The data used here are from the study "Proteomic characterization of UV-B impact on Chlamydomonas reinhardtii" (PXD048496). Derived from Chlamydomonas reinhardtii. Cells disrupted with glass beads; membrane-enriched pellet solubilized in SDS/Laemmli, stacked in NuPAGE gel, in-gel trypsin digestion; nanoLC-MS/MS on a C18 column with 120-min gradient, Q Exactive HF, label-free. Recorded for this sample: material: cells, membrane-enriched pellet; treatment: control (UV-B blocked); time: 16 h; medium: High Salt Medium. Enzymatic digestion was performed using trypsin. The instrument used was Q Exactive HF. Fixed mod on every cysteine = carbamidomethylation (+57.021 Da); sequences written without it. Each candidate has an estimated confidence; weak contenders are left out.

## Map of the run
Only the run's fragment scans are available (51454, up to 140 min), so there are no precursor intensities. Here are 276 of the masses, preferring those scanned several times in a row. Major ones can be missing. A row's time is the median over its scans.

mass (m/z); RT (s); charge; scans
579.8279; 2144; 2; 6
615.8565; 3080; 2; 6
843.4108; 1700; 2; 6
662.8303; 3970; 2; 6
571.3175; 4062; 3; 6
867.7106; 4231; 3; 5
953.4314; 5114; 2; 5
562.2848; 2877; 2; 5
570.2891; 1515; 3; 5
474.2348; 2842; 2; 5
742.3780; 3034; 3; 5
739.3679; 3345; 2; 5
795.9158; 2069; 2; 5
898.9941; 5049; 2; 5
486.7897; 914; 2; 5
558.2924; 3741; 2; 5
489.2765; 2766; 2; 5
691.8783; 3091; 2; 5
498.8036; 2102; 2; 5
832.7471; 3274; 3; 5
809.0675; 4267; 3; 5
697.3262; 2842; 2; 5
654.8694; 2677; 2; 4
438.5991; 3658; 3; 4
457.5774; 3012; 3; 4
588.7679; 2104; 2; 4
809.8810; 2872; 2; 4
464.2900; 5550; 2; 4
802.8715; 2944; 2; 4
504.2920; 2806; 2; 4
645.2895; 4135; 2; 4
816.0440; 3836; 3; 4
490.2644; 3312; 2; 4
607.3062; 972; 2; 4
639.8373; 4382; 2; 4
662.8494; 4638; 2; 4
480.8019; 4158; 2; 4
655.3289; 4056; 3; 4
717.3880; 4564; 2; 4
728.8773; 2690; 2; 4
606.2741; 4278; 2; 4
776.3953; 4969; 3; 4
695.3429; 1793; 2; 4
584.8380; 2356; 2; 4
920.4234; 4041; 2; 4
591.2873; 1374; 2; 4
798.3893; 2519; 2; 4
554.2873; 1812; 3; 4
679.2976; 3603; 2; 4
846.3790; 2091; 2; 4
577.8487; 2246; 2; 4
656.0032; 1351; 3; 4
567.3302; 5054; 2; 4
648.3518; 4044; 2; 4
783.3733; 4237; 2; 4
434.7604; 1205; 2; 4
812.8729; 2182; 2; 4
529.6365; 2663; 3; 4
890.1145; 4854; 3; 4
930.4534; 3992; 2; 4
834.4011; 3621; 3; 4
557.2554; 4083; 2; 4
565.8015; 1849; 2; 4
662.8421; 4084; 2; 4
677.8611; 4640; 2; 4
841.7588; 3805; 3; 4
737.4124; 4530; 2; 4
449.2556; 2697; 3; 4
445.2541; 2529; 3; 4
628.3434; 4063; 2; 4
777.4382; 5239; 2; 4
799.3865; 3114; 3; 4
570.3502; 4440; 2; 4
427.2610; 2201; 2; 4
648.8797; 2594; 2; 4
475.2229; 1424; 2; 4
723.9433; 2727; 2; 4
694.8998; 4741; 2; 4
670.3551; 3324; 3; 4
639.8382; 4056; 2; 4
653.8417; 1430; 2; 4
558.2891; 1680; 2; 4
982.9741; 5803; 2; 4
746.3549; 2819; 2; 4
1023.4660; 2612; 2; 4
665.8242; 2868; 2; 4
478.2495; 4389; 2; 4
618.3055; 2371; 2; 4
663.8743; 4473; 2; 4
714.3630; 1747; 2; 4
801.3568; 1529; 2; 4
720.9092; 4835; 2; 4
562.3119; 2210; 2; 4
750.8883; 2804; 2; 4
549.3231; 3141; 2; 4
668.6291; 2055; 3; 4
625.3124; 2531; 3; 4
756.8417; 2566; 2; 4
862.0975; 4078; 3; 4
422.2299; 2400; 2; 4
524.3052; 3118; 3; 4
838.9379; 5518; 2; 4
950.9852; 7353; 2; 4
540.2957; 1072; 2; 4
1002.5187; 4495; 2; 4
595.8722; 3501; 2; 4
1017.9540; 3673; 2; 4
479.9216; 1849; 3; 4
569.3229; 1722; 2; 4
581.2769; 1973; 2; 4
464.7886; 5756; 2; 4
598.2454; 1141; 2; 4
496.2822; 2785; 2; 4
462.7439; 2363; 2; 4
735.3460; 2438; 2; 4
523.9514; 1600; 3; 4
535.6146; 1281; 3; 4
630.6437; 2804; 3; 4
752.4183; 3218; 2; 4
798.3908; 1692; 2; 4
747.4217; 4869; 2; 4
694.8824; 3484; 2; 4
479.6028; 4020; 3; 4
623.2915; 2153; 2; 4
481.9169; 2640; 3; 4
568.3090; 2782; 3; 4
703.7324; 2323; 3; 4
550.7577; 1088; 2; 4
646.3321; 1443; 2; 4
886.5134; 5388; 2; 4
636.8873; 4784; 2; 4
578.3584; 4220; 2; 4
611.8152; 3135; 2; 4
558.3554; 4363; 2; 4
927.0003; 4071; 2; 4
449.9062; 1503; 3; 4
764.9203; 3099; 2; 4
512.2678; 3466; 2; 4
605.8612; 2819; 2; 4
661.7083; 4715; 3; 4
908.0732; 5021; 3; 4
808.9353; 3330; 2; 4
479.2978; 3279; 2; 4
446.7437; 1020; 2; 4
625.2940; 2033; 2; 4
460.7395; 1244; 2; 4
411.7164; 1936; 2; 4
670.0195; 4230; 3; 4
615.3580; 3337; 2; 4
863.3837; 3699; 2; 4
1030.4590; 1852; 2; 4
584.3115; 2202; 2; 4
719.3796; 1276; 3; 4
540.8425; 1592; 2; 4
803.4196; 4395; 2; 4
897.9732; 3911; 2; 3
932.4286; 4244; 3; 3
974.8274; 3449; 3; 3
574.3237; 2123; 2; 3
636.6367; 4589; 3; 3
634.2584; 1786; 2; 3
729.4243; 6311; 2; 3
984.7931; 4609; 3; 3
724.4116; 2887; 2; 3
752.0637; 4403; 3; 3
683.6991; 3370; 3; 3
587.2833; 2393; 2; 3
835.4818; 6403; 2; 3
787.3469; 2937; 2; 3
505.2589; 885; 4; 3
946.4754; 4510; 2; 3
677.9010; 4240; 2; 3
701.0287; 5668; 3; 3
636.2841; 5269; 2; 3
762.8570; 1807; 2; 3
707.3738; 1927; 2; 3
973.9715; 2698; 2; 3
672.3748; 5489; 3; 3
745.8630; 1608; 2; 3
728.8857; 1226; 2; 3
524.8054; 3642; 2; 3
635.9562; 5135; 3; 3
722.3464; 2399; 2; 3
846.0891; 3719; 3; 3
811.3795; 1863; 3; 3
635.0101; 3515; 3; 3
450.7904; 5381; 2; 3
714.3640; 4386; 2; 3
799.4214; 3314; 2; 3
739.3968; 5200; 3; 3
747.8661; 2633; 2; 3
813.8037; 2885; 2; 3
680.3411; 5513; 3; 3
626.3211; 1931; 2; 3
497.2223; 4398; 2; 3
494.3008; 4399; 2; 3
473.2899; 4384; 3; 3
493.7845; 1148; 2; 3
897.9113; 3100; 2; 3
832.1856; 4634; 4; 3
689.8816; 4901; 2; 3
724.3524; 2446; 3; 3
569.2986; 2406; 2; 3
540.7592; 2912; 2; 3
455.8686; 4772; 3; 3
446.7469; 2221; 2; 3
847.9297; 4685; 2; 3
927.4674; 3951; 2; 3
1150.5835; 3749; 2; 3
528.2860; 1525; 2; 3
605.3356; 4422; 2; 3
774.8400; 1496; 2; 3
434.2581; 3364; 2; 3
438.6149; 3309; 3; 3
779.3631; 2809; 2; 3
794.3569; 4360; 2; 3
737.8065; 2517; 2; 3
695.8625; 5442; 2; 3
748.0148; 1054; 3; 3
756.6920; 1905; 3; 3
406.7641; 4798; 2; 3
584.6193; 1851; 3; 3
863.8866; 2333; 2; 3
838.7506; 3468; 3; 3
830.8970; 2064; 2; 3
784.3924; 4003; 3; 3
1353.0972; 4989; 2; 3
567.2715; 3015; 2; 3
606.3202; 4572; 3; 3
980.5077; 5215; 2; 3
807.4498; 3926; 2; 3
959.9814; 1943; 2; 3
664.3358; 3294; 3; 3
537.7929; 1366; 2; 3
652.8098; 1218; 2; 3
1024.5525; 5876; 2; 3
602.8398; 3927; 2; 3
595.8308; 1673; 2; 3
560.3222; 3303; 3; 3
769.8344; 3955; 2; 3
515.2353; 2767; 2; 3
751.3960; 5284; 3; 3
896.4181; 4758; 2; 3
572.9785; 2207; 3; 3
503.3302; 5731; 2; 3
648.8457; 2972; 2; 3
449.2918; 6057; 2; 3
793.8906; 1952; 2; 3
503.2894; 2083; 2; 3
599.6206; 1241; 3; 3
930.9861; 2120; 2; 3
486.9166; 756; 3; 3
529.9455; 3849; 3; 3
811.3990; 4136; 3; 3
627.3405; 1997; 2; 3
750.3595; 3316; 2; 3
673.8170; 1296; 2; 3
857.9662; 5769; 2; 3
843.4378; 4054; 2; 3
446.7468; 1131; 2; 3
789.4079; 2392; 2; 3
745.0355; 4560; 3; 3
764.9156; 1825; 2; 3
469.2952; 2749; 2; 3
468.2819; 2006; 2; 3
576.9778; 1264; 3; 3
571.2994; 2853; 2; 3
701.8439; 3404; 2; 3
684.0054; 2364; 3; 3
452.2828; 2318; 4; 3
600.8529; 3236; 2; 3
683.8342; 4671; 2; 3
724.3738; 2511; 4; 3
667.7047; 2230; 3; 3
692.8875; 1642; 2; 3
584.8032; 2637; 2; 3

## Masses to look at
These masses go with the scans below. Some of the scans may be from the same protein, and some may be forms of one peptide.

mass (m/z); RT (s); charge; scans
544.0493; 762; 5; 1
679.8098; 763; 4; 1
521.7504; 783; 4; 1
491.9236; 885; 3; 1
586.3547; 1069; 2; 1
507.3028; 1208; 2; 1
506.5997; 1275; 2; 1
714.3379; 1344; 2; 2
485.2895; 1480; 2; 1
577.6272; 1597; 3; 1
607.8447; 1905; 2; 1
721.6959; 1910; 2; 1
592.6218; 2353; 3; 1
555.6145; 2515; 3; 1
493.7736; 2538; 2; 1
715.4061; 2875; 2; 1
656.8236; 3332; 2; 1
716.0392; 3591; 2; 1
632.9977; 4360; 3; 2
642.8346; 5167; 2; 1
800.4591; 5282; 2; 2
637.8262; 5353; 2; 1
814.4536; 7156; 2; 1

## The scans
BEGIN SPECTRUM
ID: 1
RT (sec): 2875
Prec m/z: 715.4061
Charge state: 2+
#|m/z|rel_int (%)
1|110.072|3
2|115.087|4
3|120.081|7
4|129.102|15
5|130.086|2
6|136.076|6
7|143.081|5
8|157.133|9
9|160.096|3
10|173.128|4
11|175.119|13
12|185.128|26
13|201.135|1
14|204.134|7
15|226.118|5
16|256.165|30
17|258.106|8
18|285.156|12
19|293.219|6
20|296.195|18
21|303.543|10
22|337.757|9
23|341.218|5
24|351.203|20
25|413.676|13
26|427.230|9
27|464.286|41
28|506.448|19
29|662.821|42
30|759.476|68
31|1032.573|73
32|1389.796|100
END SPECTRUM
Best hit: IAAAADSAPVVIFGK (99%)
Peak annotations:
int AA-28 115.087
F immonium 120.081
y1-18 129.102
y1-17 130.086
int AA 143.081
a2 157.133
b2 185.128
y2 204.134
b3 256.165
int AAD 258.106
int AAAA 285.156
int PVV 296.195
y3 351.203
y4 464.286
y7 759.476
y10 1032.573

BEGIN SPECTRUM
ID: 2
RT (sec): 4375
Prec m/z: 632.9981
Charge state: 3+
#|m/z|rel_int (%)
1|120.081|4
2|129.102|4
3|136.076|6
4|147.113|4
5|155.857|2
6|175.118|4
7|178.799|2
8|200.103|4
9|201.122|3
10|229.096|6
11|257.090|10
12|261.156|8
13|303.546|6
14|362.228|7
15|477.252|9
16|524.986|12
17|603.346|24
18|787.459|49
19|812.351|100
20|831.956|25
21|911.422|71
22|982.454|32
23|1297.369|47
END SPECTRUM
Best hit: ADRPQDEVAQAIASALNK (90%)
Peak annotations:
y1-18 129.102
y1 147.113
int AQ 200.103
y2 261.156
y6 603.346
y8 787.459
b7 812.351
b8 911.422
b9 982.454

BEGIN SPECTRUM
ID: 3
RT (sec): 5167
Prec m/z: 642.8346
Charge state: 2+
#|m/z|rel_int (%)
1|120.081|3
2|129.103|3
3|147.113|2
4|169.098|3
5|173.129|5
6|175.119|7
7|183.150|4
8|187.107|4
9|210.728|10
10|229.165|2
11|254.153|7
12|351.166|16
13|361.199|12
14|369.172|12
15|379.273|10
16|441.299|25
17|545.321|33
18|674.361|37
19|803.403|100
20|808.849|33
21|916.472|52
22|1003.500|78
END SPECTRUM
Best hit: (-17.03)-QAVSLEEALWR (99%)
Peak annotations:
int VS-18 169.098
y1 175.119
int VS 187.107
a3 254.153
b4-18 351.166
y2 361.199
b4 369.172
y4 545.321
y5 674.361
y6 803.403
y7 916.472

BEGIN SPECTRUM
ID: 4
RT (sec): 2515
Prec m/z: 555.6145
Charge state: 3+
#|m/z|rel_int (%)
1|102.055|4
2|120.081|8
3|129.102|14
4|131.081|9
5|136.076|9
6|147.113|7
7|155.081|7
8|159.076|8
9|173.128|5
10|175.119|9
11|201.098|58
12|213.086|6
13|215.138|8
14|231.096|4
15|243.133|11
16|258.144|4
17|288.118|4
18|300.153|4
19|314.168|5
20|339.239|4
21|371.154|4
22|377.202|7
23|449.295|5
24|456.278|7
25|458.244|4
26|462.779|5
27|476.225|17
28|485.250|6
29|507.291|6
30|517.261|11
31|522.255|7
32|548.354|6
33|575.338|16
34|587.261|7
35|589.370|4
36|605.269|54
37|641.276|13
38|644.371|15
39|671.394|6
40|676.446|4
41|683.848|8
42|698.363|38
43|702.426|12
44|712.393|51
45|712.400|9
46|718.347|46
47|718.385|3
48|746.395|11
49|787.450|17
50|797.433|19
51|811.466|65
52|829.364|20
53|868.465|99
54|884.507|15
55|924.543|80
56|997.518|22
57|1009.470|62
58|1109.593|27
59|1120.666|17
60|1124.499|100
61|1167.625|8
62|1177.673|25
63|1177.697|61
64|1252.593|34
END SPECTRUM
Best hit: AEVLKDYQLEWDR (99%)
Peak annotations:
E immonium 102.055
Y immonium 136.076
y1 175.119
b3 300.153
int VLKD 456.278
y3 476.225
y4-18 587.261
y4 605.269
y5 718.347
y7 1009.470
y8 1124.499
y9 1252.593
Likely also present: SAETVGPVLVHVVTEK/3 at m/z 555.64, with y1 147.113, b2 159.076, b3 288.118, y3 377.202, y5 575.338, y6 712.400, y7 811.466, y8 924.543, y10 1120.666, y11 1177.697

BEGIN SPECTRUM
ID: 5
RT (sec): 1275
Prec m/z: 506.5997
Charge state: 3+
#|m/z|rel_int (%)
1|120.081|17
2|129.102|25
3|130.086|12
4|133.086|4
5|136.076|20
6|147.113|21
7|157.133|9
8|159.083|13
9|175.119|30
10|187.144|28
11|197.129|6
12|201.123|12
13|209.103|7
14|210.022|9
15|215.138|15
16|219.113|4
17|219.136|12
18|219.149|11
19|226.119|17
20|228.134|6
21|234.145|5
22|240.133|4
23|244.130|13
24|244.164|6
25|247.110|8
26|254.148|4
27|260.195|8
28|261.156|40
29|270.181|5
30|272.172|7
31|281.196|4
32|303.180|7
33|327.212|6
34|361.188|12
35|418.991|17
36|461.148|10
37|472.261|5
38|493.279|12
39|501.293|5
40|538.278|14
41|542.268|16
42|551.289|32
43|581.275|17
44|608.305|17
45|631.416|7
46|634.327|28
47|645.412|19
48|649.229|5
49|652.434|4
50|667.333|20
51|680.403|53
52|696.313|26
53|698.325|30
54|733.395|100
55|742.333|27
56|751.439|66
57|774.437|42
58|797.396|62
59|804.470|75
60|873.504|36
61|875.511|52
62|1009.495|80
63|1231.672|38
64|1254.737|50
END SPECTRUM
Best hit: LASEDEVEKLTQR (75%)
Peak annotations:
a2 157.133
y1 175.119
a3 244.164
b3-18 254.148
y2 303.180
y8-17^2+ 493.279
b11^2+ 608.305
y5 645.412
y11^2+ 667.333
y6 774.437
y7 873.504

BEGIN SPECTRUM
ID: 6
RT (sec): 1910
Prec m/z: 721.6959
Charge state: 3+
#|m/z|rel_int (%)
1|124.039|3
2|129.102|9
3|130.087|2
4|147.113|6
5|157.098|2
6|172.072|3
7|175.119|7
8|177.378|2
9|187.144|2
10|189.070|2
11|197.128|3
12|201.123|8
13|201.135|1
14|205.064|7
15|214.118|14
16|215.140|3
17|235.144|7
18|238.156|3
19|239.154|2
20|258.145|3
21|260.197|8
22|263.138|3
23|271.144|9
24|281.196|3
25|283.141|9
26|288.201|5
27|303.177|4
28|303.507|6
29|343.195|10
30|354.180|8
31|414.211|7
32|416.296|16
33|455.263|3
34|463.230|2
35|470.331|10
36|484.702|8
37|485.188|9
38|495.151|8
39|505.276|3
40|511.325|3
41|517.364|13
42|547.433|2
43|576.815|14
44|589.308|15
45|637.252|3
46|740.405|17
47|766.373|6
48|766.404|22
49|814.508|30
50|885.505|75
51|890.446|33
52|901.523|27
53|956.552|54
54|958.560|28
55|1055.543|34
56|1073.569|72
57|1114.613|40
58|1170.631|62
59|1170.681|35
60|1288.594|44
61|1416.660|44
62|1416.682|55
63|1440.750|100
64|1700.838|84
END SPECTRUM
Best hit: SIYVGNLPEHYTEEDLRK (90%)
Peak annotations:
y1-18 129.102
y1-17 130.087
y1 147.113
b2 201.123
y3 416.296
y7 890.446
y11 1416.682
y14 1700.838

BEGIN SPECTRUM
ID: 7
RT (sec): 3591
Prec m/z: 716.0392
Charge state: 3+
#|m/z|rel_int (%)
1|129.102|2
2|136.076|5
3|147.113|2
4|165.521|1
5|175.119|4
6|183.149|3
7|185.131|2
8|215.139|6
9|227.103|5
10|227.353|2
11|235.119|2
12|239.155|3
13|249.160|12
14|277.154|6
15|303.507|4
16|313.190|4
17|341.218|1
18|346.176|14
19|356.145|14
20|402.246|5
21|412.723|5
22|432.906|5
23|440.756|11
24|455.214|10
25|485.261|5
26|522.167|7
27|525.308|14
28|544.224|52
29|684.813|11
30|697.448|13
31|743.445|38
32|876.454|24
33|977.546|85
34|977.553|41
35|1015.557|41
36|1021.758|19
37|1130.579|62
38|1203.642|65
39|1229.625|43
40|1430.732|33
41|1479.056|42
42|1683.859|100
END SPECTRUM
Best hit: YISVPEEVVDKVQEENLR (90%)
Peak annotations:
Y immonium 136.076
y1 175.119
a2 249.160
b2 277.154
b3-18 346.176
int PEE 356.145
y3 402.246
int VPEE 455.214
y8 1015.557
y9 1130.579
y14 1683.859

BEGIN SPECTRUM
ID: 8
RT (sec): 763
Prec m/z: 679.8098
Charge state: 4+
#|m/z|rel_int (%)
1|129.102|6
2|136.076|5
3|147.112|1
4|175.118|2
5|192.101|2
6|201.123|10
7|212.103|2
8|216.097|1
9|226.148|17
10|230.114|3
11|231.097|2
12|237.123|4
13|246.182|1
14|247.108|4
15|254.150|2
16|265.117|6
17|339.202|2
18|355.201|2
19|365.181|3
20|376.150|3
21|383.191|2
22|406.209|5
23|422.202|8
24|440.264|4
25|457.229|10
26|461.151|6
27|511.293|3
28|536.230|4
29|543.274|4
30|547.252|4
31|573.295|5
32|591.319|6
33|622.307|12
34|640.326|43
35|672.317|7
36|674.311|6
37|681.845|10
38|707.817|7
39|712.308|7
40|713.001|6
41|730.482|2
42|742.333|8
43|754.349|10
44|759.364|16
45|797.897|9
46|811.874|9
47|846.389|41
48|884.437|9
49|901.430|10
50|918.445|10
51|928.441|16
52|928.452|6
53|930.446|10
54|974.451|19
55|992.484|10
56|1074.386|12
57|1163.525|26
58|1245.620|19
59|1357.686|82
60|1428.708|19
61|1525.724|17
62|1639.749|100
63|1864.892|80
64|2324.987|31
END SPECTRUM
Best hit: VEYTEDDPKPQIEEDCKPHCVK (90%)
Peak annotations:
y1-18 129.102
Y immonium 136.076
y1 147.112
a2 201.123
y2 246.182
int PQI 339.202
y3 406.209
int TEDD 461.151
y4 543.274
y13^3+ 547.252
y15^3+ 622.307
y5 640.326
y11^2+ 707.817
y13-17^2+ 811.874
y14^2+ 884.437
y7 928.452
y13 1639.749
y15 1864.892

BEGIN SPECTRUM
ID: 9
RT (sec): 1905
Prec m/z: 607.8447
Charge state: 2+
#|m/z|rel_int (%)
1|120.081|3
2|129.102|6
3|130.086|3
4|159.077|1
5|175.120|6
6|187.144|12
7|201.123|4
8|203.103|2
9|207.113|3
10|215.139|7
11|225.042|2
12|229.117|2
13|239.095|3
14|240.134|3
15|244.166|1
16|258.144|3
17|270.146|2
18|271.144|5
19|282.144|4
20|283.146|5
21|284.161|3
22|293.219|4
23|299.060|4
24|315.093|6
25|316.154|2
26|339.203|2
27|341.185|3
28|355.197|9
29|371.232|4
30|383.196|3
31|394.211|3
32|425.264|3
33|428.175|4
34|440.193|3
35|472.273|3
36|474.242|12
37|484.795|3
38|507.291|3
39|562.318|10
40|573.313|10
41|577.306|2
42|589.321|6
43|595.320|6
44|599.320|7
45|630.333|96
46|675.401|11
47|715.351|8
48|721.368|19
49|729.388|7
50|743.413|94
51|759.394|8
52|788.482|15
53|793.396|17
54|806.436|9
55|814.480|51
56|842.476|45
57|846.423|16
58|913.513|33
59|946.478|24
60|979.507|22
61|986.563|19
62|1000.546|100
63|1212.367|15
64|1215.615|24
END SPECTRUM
Best hit: TLSAVLGVANNR (99%)
Peak annotations:
int SA 159.077
y1 175.120
a2 187.144
int LS 201.123
b2 215.139
int SAV-18 240.134
int SAV 258.144
b3-18 284.161
b4-18 355.197
b5 472.273
y4 474.242
y5 573.313
y6 630.333
y7 743.413
y8 842.476
y9 913.513
y10 1000.546

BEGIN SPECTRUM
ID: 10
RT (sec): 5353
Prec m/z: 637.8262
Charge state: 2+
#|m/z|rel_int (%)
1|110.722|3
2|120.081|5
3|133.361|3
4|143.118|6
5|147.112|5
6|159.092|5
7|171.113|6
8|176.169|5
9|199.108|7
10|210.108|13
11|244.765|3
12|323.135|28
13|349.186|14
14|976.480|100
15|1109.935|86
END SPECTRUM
Best hit: (-17.03)-QGPGLELFTAMK (90%)
Peak annotations:
F immonium 120.081
y1 147.112
b4 323.135
y3 349.186

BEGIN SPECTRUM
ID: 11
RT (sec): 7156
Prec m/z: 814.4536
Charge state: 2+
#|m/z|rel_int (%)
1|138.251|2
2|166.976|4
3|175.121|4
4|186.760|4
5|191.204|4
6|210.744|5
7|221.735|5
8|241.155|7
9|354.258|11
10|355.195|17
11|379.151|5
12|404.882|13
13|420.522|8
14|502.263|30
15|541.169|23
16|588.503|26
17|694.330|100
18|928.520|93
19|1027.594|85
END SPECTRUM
Best hit: (+27.99)-VLNFVVPDSLLVER (40%)
Peak annotations:
y1 175.121
b2 241.155
b3 355.195
b4 502.263
y8 928.520
y9 1027.594

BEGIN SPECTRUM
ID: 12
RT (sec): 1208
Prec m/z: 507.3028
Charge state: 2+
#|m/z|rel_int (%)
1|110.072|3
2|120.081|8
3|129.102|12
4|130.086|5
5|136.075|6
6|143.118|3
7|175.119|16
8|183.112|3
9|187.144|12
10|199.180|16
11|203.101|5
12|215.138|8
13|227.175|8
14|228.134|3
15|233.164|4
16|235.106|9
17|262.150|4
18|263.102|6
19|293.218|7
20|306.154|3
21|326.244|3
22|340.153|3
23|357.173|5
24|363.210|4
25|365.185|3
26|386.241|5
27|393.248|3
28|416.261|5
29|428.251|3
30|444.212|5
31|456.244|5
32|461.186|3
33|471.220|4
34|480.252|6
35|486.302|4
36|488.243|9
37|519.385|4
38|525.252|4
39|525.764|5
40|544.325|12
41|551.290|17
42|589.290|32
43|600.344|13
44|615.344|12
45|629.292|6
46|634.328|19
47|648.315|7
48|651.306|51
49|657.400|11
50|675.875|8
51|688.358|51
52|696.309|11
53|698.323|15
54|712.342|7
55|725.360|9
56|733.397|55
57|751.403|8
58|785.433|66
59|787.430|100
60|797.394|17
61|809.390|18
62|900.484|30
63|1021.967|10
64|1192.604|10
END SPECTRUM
Best hit: LIVVTPESR (99%)
Peak annotations:
y1 175.119
a2 199.180
b2 227.175
y2 262.150
b3 326.244
y4-17 471.220
y4 488.243
y5 589.290
y6 688.358
y7 787.430
Likely also present: TIVM(+15.99)AASFR/2 at m/z 506.27, with b2 215.138, y4 480.252, y5 551.290, y6 698.323, y7 797.394

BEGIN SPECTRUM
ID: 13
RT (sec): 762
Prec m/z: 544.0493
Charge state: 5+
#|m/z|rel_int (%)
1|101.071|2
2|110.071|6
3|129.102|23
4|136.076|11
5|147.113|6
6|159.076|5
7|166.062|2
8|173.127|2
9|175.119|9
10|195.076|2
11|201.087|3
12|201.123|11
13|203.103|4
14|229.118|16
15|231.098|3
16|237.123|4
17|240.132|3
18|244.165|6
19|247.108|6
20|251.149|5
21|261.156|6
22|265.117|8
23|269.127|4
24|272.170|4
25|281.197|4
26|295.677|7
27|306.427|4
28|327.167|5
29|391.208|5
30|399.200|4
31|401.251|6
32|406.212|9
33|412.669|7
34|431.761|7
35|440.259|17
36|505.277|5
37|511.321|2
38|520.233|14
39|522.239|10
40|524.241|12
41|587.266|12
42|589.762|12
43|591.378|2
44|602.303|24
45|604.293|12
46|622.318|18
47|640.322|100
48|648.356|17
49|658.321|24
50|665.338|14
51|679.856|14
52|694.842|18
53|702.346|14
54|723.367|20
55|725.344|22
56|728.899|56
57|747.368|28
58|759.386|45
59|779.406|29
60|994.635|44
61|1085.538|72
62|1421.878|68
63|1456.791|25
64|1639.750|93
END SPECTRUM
Same neutral mass as scan 8, at another charge and at about the same time. Recurring here: that scan's y1, y3, y5 and y13.
Best hit: VEYTEDDPKPQIEEDCKPHCVK (90%)
Peak annotations:
Q immonium 101.071
H immonium 110.071
y1-18 129.102
Y immonium 136.076
y1 147.113
a2 201.123
b2 229.118
y3 406.212
y8^2+ 522.239
y5 640.322
y13 1639.750

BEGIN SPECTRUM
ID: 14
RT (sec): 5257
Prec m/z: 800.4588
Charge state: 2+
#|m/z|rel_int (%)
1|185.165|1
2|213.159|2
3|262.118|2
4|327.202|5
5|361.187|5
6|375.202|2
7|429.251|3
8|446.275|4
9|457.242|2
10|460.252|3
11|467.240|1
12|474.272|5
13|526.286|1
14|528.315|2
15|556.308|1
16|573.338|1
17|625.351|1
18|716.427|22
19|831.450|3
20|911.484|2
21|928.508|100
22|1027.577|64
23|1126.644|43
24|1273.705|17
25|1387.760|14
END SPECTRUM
Best hit: VLNFVVPDSLLVER (99%)
Peak annotations:
a2 185.165
b2 213.159
int NF 262.118
b3 327.202
int NFV 361.187
int LNF 375.202
a4 446.275
b4-17 457.242
int NFVV 460.252
b4 474.272
int PDSLL 526.286
b5-17 556.308
b5 573.338
int PDSLLV 625.351
y6 716.427
y7 831.450
y8-17 911.484
y8 928.508
y9 1027.577
y10 1126.644
y11 1273.705
y12 1387.760

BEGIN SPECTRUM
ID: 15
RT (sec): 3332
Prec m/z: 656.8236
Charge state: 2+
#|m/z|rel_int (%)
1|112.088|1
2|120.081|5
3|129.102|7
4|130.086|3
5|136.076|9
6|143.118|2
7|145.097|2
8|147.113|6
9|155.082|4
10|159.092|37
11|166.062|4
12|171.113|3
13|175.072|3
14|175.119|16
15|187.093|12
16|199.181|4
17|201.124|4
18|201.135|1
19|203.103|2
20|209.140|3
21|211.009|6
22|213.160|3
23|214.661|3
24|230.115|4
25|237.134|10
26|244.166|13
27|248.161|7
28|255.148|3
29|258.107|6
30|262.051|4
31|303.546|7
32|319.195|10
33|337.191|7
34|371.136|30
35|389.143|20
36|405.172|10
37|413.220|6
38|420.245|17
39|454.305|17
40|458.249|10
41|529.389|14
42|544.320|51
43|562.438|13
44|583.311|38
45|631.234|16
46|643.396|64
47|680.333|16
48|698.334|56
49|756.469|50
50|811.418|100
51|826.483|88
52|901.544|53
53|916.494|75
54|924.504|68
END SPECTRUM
Best hit: DSWLIDYTATK (99%)
Peak annotations:
y1-18 129.102
y1-17 130.086
Y immonium 136.076
y1 147.113
W immonium 159.092
a2 175.072
y2 248.161
y3 319.195
b3-18 371.136
b3 389.143
y4 420.245
y5 583.311
y6 698.334
y7 811.418
y8 924.504

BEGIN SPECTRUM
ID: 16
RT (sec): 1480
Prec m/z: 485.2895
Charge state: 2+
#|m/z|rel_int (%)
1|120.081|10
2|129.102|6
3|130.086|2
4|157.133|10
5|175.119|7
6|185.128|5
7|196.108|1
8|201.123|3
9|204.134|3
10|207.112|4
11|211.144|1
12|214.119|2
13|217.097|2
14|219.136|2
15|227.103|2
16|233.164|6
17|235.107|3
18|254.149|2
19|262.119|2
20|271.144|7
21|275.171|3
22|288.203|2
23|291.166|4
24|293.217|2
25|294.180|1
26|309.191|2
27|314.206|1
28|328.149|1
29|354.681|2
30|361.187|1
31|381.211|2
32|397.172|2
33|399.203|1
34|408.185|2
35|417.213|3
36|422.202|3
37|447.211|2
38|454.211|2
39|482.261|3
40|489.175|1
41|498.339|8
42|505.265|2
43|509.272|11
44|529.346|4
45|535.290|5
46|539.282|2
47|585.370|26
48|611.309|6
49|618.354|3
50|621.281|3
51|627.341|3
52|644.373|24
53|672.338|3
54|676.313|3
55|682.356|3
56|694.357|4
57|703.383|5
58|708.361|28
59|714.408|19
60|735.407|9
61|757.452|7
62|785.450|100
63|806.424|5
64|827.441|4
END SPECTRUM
Best hit: AIAESPLLR (99%)
Peak annotations:
a2 157.133
y1 175.119
b2 185.128
int PL 211.144
y2 288.203
y4 498.339
y5 585.370
y6 714.408
y7 785.450

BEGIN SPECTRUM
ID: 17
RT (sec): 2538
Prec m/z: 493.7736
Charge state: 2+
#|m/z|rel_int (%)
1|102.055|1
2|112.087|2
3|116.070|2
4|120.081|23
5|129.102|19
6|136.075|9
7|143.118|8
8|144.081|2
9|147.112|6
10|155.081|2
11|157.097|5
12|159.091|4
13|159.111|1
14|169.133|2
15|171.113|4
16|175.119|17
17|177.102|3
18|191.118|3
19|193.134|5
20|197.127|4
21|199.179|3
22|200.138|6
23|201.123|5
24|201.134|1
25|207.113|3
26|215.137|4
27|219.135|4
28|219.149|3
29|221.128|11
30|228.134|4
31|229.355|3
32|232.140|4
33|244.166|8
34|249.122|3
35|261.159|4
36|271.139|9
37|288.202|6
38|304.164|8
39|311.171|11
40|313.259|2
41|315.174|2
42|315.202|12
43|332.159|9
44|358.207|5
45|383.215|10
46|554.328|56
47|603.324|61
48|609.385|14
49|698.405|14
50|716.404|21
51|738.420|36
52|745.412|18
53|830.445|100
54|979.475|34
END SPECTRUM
Best hit: GVNILWER (98%)
Peak annotations:
E immonium 102.055
R-17 immonium 112.087
a2 129.102
b2 157.097
W immonium 159.091
y1 175.119
int NI-28 200.138
int NI 228.134
b3 271.139
y2 304.164
y4 603.324
y5-18 698.405
y5 716.404
y6 830.445

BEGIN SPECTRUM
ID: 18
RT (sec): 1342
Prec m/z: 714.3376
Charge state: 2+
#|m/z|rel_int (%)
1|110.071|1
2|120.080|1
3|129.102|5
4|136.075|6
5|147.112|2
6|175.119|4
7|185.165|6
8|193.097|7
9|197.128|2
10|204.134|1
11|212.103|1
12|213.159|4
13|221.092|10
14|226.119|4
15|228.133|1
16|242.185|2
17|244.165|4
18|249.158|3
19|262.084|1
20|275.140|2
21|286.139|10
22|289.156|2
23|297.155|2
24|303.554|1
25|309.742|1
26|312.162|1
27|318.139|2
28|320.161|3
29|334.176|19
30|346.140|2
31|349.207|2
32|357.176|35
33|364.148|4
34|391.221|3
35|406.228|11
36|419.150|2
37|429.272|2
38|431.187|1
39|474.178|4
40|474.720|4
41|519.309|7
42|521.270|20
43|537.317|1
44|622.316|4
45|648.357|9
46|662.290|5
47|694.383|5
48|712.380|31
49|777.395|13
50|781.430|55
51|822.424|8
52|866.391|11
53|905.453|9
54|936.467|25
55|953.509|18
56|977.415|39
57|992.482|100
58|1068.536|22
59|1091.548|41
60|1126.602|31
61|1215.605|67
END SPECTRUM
Best hit: GVYLEDETPGYGK (90%)
Peak annotations:
a2 129.102
Y immonium 136.075
y1 147.112
y2 204.134
b3 320.161
y5 521.270
y6 622.316
y8 866.391
y9-18 977.415
Likely also present: IVFDTAPTGHTLR/2 at m/z 714.38, with y1 175.119, b2 213.159, y7 781.430, y9 953.509, y10 1068.536, y11 1215.605

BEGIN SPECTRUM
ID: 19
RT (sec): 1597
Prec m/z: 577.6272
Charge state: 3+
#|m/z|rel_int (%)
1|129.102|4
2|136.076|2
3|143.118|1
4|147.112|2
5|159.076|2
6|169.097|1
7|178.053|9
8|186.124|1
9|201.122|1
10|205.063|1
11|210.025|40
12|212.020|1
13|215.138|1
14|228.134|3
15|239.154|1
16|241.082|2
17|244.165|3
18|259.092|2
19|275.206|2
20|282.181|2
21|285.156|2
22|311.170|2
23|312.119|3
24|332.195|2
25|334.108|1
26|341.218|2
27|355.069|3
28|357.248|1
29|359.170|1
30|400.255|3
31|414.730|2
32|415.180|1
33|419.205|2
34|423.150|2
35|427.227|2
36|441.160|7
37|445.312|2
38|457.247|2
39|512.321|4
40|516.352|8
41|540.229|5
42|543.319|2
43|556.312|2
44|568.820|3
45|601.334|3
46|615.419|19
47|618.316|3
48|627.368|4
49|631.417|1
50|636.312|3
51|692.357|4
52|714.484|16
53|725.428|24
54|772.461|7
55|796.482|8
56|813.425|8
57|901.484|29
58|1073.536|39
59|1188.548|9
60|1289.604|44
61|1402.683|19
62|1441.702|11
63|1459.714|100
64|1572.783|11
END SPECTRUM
Best hit: TGLGLTDGDAGEALRER (90%)
Peak annotations:
b2 159.076
int LT 215.138
int GLG 228.134
a3 244.165
b4-18 311.170
int GLGL 341.218
b6 543.319
y4-17 556.312
y5-17 627.368
y12-18^2+ 636.312
y7-17 813.425
y8 901.484
y10 1073.536
y11 1188.548
y12 1289.604
y13 1402.683
y14-18 1441.702
y14 1459.714
y15 1572.783

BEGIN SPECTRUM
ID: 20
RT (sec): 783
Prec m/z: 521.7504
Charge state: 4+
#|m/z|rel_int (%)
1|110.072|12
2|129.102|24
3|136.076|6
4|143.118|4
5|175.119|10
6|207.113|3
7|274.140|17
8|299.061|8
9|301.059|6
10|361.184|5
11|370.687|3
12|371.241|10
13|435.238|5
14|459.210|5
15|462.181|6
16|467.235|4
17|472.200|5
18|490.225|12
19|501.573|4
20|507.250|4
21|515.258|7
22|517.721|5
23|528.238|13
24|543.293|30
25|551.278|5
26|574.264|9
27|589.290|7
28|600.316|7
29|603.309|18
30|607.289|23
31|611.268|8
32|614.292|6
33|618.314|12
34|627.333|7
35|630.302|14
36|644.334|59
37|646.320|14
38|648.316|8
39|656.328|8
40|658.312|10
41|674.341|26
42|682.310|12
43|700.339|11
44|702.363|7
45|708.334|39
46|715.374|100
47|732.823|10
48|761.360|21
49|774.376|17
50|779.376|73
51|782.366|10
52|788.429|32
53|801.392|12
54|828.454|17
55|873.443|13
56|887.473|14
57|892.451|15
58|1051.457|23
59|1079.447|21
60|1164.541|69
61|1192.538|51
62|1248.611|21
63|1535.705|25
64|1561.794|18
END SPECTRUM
Best hit: IKNEHCLCHLATGDM(+15.99)LR (99%)
Peak annotations:
H immonium 110.072
y1 175.119
y3-64 371.241
y3 435.238
y9^2+ 515.258
b8^2+ 528.238
y5 607.289
y6-64 644.334
y6 708.334
y7-64 715.374
y7-18 761.360
y7 779.376
b6 782.366
y8-64 828.454
y8 892.451
a9 1164.541
b9 1192.538

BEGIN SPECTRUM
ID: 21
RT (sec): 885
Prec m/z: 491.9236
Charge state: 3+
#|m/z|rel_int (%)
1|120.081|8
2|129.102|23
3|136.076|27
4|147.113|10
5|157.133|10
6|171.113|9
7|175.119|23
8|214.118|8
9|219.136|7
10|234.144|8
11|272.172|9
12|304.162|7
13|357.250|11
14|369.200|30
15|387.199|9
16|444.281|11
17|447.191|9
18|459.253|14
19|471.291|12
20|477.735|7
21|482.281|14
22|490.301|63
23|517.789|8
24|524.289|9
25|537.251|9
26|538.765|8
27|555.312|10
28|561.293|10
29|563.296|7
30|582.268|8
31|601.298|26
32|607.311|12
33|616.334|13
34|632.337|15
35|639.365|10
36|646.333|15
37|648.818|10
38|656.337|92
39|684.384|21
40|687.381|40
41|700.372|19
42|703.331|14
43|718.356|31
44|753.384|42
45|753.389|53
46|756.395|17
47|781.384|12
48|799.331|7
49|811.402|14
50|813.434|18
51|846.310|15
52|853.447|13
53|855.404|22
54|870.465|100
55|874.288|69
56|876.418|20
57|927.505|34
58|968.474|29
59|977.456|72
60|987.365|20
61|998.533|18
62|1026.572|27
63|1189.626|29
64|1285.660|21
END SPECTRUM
Best hit: ALVNVTDEAEKER (90%)
Peak annotations:
a2 157.133
y1 175.119
y2 304.162
y9^2+ 538.765
y5 632.337
y8 977.456

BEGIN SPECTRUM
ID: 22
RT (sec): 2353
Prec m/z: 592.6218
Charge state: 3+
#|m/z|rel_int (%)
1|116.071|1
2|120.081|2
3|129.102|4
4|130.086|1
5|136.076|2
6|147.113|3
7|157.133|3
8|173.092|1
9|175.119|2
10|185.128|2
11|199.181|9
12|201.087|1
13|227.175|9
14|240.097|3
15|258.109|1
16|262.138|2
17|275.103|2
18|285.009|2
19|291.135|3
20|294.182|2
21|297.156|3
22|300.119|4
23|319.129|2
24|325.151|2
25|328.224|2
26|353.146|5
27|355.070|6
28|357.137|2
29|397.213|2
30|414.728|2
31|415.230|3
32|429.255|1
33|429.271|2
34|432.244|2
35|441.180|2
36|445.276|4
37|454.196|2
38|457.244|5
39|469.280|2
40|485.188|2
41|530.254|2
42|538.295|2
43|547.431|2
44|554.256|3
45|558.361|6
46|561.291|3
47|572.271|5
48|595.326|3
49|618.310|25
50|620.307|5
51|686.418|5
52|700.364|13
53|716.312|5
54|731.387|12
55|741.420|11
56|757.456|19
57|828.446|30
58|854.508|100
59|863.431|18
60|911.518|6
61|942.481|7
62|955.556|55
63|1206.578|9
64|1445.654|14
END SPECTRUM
Best hit: IAEQEDNLYKDYFK (99%)
Peak annotations:
F immonium 120.081
y1-18 129.102
y1-17 130.086
Y immonium 136.076
y1 147.113
a2 157.133
b2 185.128
y2 294.182
y3 457.244
y4 572.271
y5 700.364
y6 863.431
y11-17 1445.654
Likely also present: ILTPAQLQGLK/2 at m/z 591.37, with b2 227.175, b3 328.224, y4 445.276, y5 558.361, y6 686.418, y7 757.456, y8 854.508, y9 955.556

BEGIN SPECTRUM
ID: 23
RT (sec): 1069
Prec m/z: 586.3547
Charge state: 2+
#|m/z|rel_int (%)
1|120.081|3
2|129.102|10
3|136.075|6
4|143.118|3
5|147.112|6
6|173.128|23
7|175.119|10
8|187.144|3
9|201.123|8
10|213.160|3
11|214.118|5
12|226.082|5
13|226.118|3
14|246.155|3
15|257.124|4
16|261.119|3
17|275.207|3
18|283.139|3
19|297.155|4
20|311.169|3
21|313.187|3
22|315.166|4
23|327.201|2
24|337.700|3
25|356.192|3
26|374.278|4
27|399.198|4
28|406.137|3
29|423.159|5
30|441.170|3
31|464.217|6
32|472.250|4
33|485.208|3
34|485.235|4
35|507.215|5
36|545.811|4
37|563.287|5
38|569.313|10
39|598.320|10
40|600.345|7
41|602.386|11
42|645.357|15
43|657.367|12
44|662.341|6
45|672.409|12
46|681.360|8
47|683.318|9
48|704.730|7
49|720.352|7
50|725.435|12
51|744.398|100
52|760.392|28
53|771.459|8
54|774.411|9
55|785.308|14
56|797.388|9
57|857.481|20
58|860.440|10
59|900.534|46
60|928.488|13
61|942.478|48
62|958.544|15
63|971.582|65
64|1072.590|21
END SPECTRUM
Best hit: SIAGQIDIVKK (99%)
Peak annotations:
y1-18 129.102
y1 147.112
a2 173.128
b2 201.123
int AGQ 257.124
y2 275.207
b4-18 311.169
y3 374.278
y5 602.386
y9 971.582

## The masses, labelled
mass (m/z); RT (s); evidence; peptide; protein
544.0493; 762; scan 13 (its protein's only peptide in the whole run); VEYTEDDPKPQIEEDCKPHCVK; Cytochrome b-c1 complex subunit 6 (A8J8N9) (rests on one peptide)
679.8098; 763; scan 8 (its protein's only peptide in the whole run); VEYTEDDPKPQIEEDCKPHCVK; Cytochrome b-c1 complex subunit 6 (A8J8N9) (rests on one peptide)
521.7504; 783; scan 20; IKNEHCLCHLATGDM(+15.99)LR; adenylate kinase (A0A2K3D5Q3)
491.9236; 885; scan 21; ALVNVTDEAEKER; DnaJ homolog subfamily C member 2 (Q6JX09)
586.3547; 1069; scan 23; SIAGQIDIVKK; Divinyl chlorophyllide a 8-vinyl-reductase, chloroplastic (A8HMQ3)
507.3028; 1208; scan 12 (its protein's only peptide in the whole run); LIVVTPESR; CBS domain-containing protein (A0A2K3D1M9) (rests on one peptide)
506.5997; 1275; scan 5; LASEDEVEKLTQR (uncertain); DnaJ homolog subfamily C member 2 (Q6JX09), if the peptide is right
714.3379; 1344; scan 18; GVYLEDETPGYGK; Divinyl chlorophyllide a 8-vinyl-reductase, chloroplastic (A8HMQ3)
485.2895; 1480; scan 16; AIAESPLLR; Dynamin N-terminal domain-containing protein (A8JGY8)
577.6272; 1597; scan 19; TGLGLTDGDAGEALRER; Armadillo-like repeats domain-containing protein (A0A2K3DCP5)
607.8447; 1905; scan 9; TLSAVLGVANNR; PsbP C-terminal domain-containing protein (A0A2K3DGM6)
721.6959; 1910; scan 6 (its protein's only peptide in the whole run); SIYVGNLPEHYTEEDLRK; RRM domain-containing protein (A0A2K3DWY6) (rests on one peptide)
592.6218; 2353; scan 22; IAEQEDNLYKDYFK; Dynamin N-terminal domain-containing protein (A8JGY8)
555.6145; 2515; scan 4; AEVLKDYQLEWDR; PsbP C-terminal domain-containing protein (A0A2K3DGM6)
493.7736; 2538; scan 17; GVNILWER; Uncharacterized protein (A8HU96)
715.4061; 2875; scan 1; IAAAADSAPVVIFGK; Uncharacterized protein (A8HU96)
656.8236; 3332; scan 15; DSWLIDYTATK; Divinyl chlorophyllide a 8-vinyl-reductase, chloroplastic (A8HMQ3)
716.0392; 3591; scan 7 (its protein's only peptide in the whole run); YISVPEEVVDKVQEENLR; LSM4 (rests on one peptide)
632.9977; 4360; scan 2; ADRPQDEVAQAIASALNK; adenylate kinase (A0A2K3D5Q3)
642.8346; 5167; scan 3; (-17.03)-QAVSLEEALWR; Isocitrate lyase (A0A2K3DVM0)
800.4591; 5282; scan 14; VLNFVVPDSLLVER; adenylate kinase (A0A2K3D5Q3)
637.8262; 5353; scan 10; (-17.03)-QGPGLELFTAMK; STA11
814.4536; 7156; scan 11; (+27.99)-VLNFVVPDSLLVER (only a guess); adenylate kinase (A0A2K3D5Q3), if the peptide is right

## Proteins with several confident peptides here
- Scans 1 and 17: 2 peptides of Uncharacterized protein (CHLRE_13g584200v5, A8HU96). These scans cover residues 34-48 and 931-938 of its 940 residues.
- Scans 2, 14 and 20: 3 peptides of adenylate kinase (CHLRE_12g557600v5, A0A2K3D5Q3). These scans cover residues 48-64, 138-151 and 223-240 of its 240 residues. Scan 11 may belong here too.
- Scans 4 and 9: 2 peptides of PsbP C-terminal domain-containing protein (CHLRE_08g362900v5, A0A2K3DGM6). These scans cover residues 207-231 of its 265 residues.
- Scans 15, 18 and 23: 3 peptides of Divinyl chlorophyllide a 8-vinyl-reductase, chloroplastic (CHLRE_01g042800v5, A8HMQ3). These scans cover residues 175-185, 244-254 and 374-386 of its 415 residues.
- Scans 16 and 22: 2 peptides of Dynamin N-terminal domain-containing protein (CHLRE_12g557250v5, A8JGY8). These scans cover residues 49-57 and 432-445 of its 452 residues.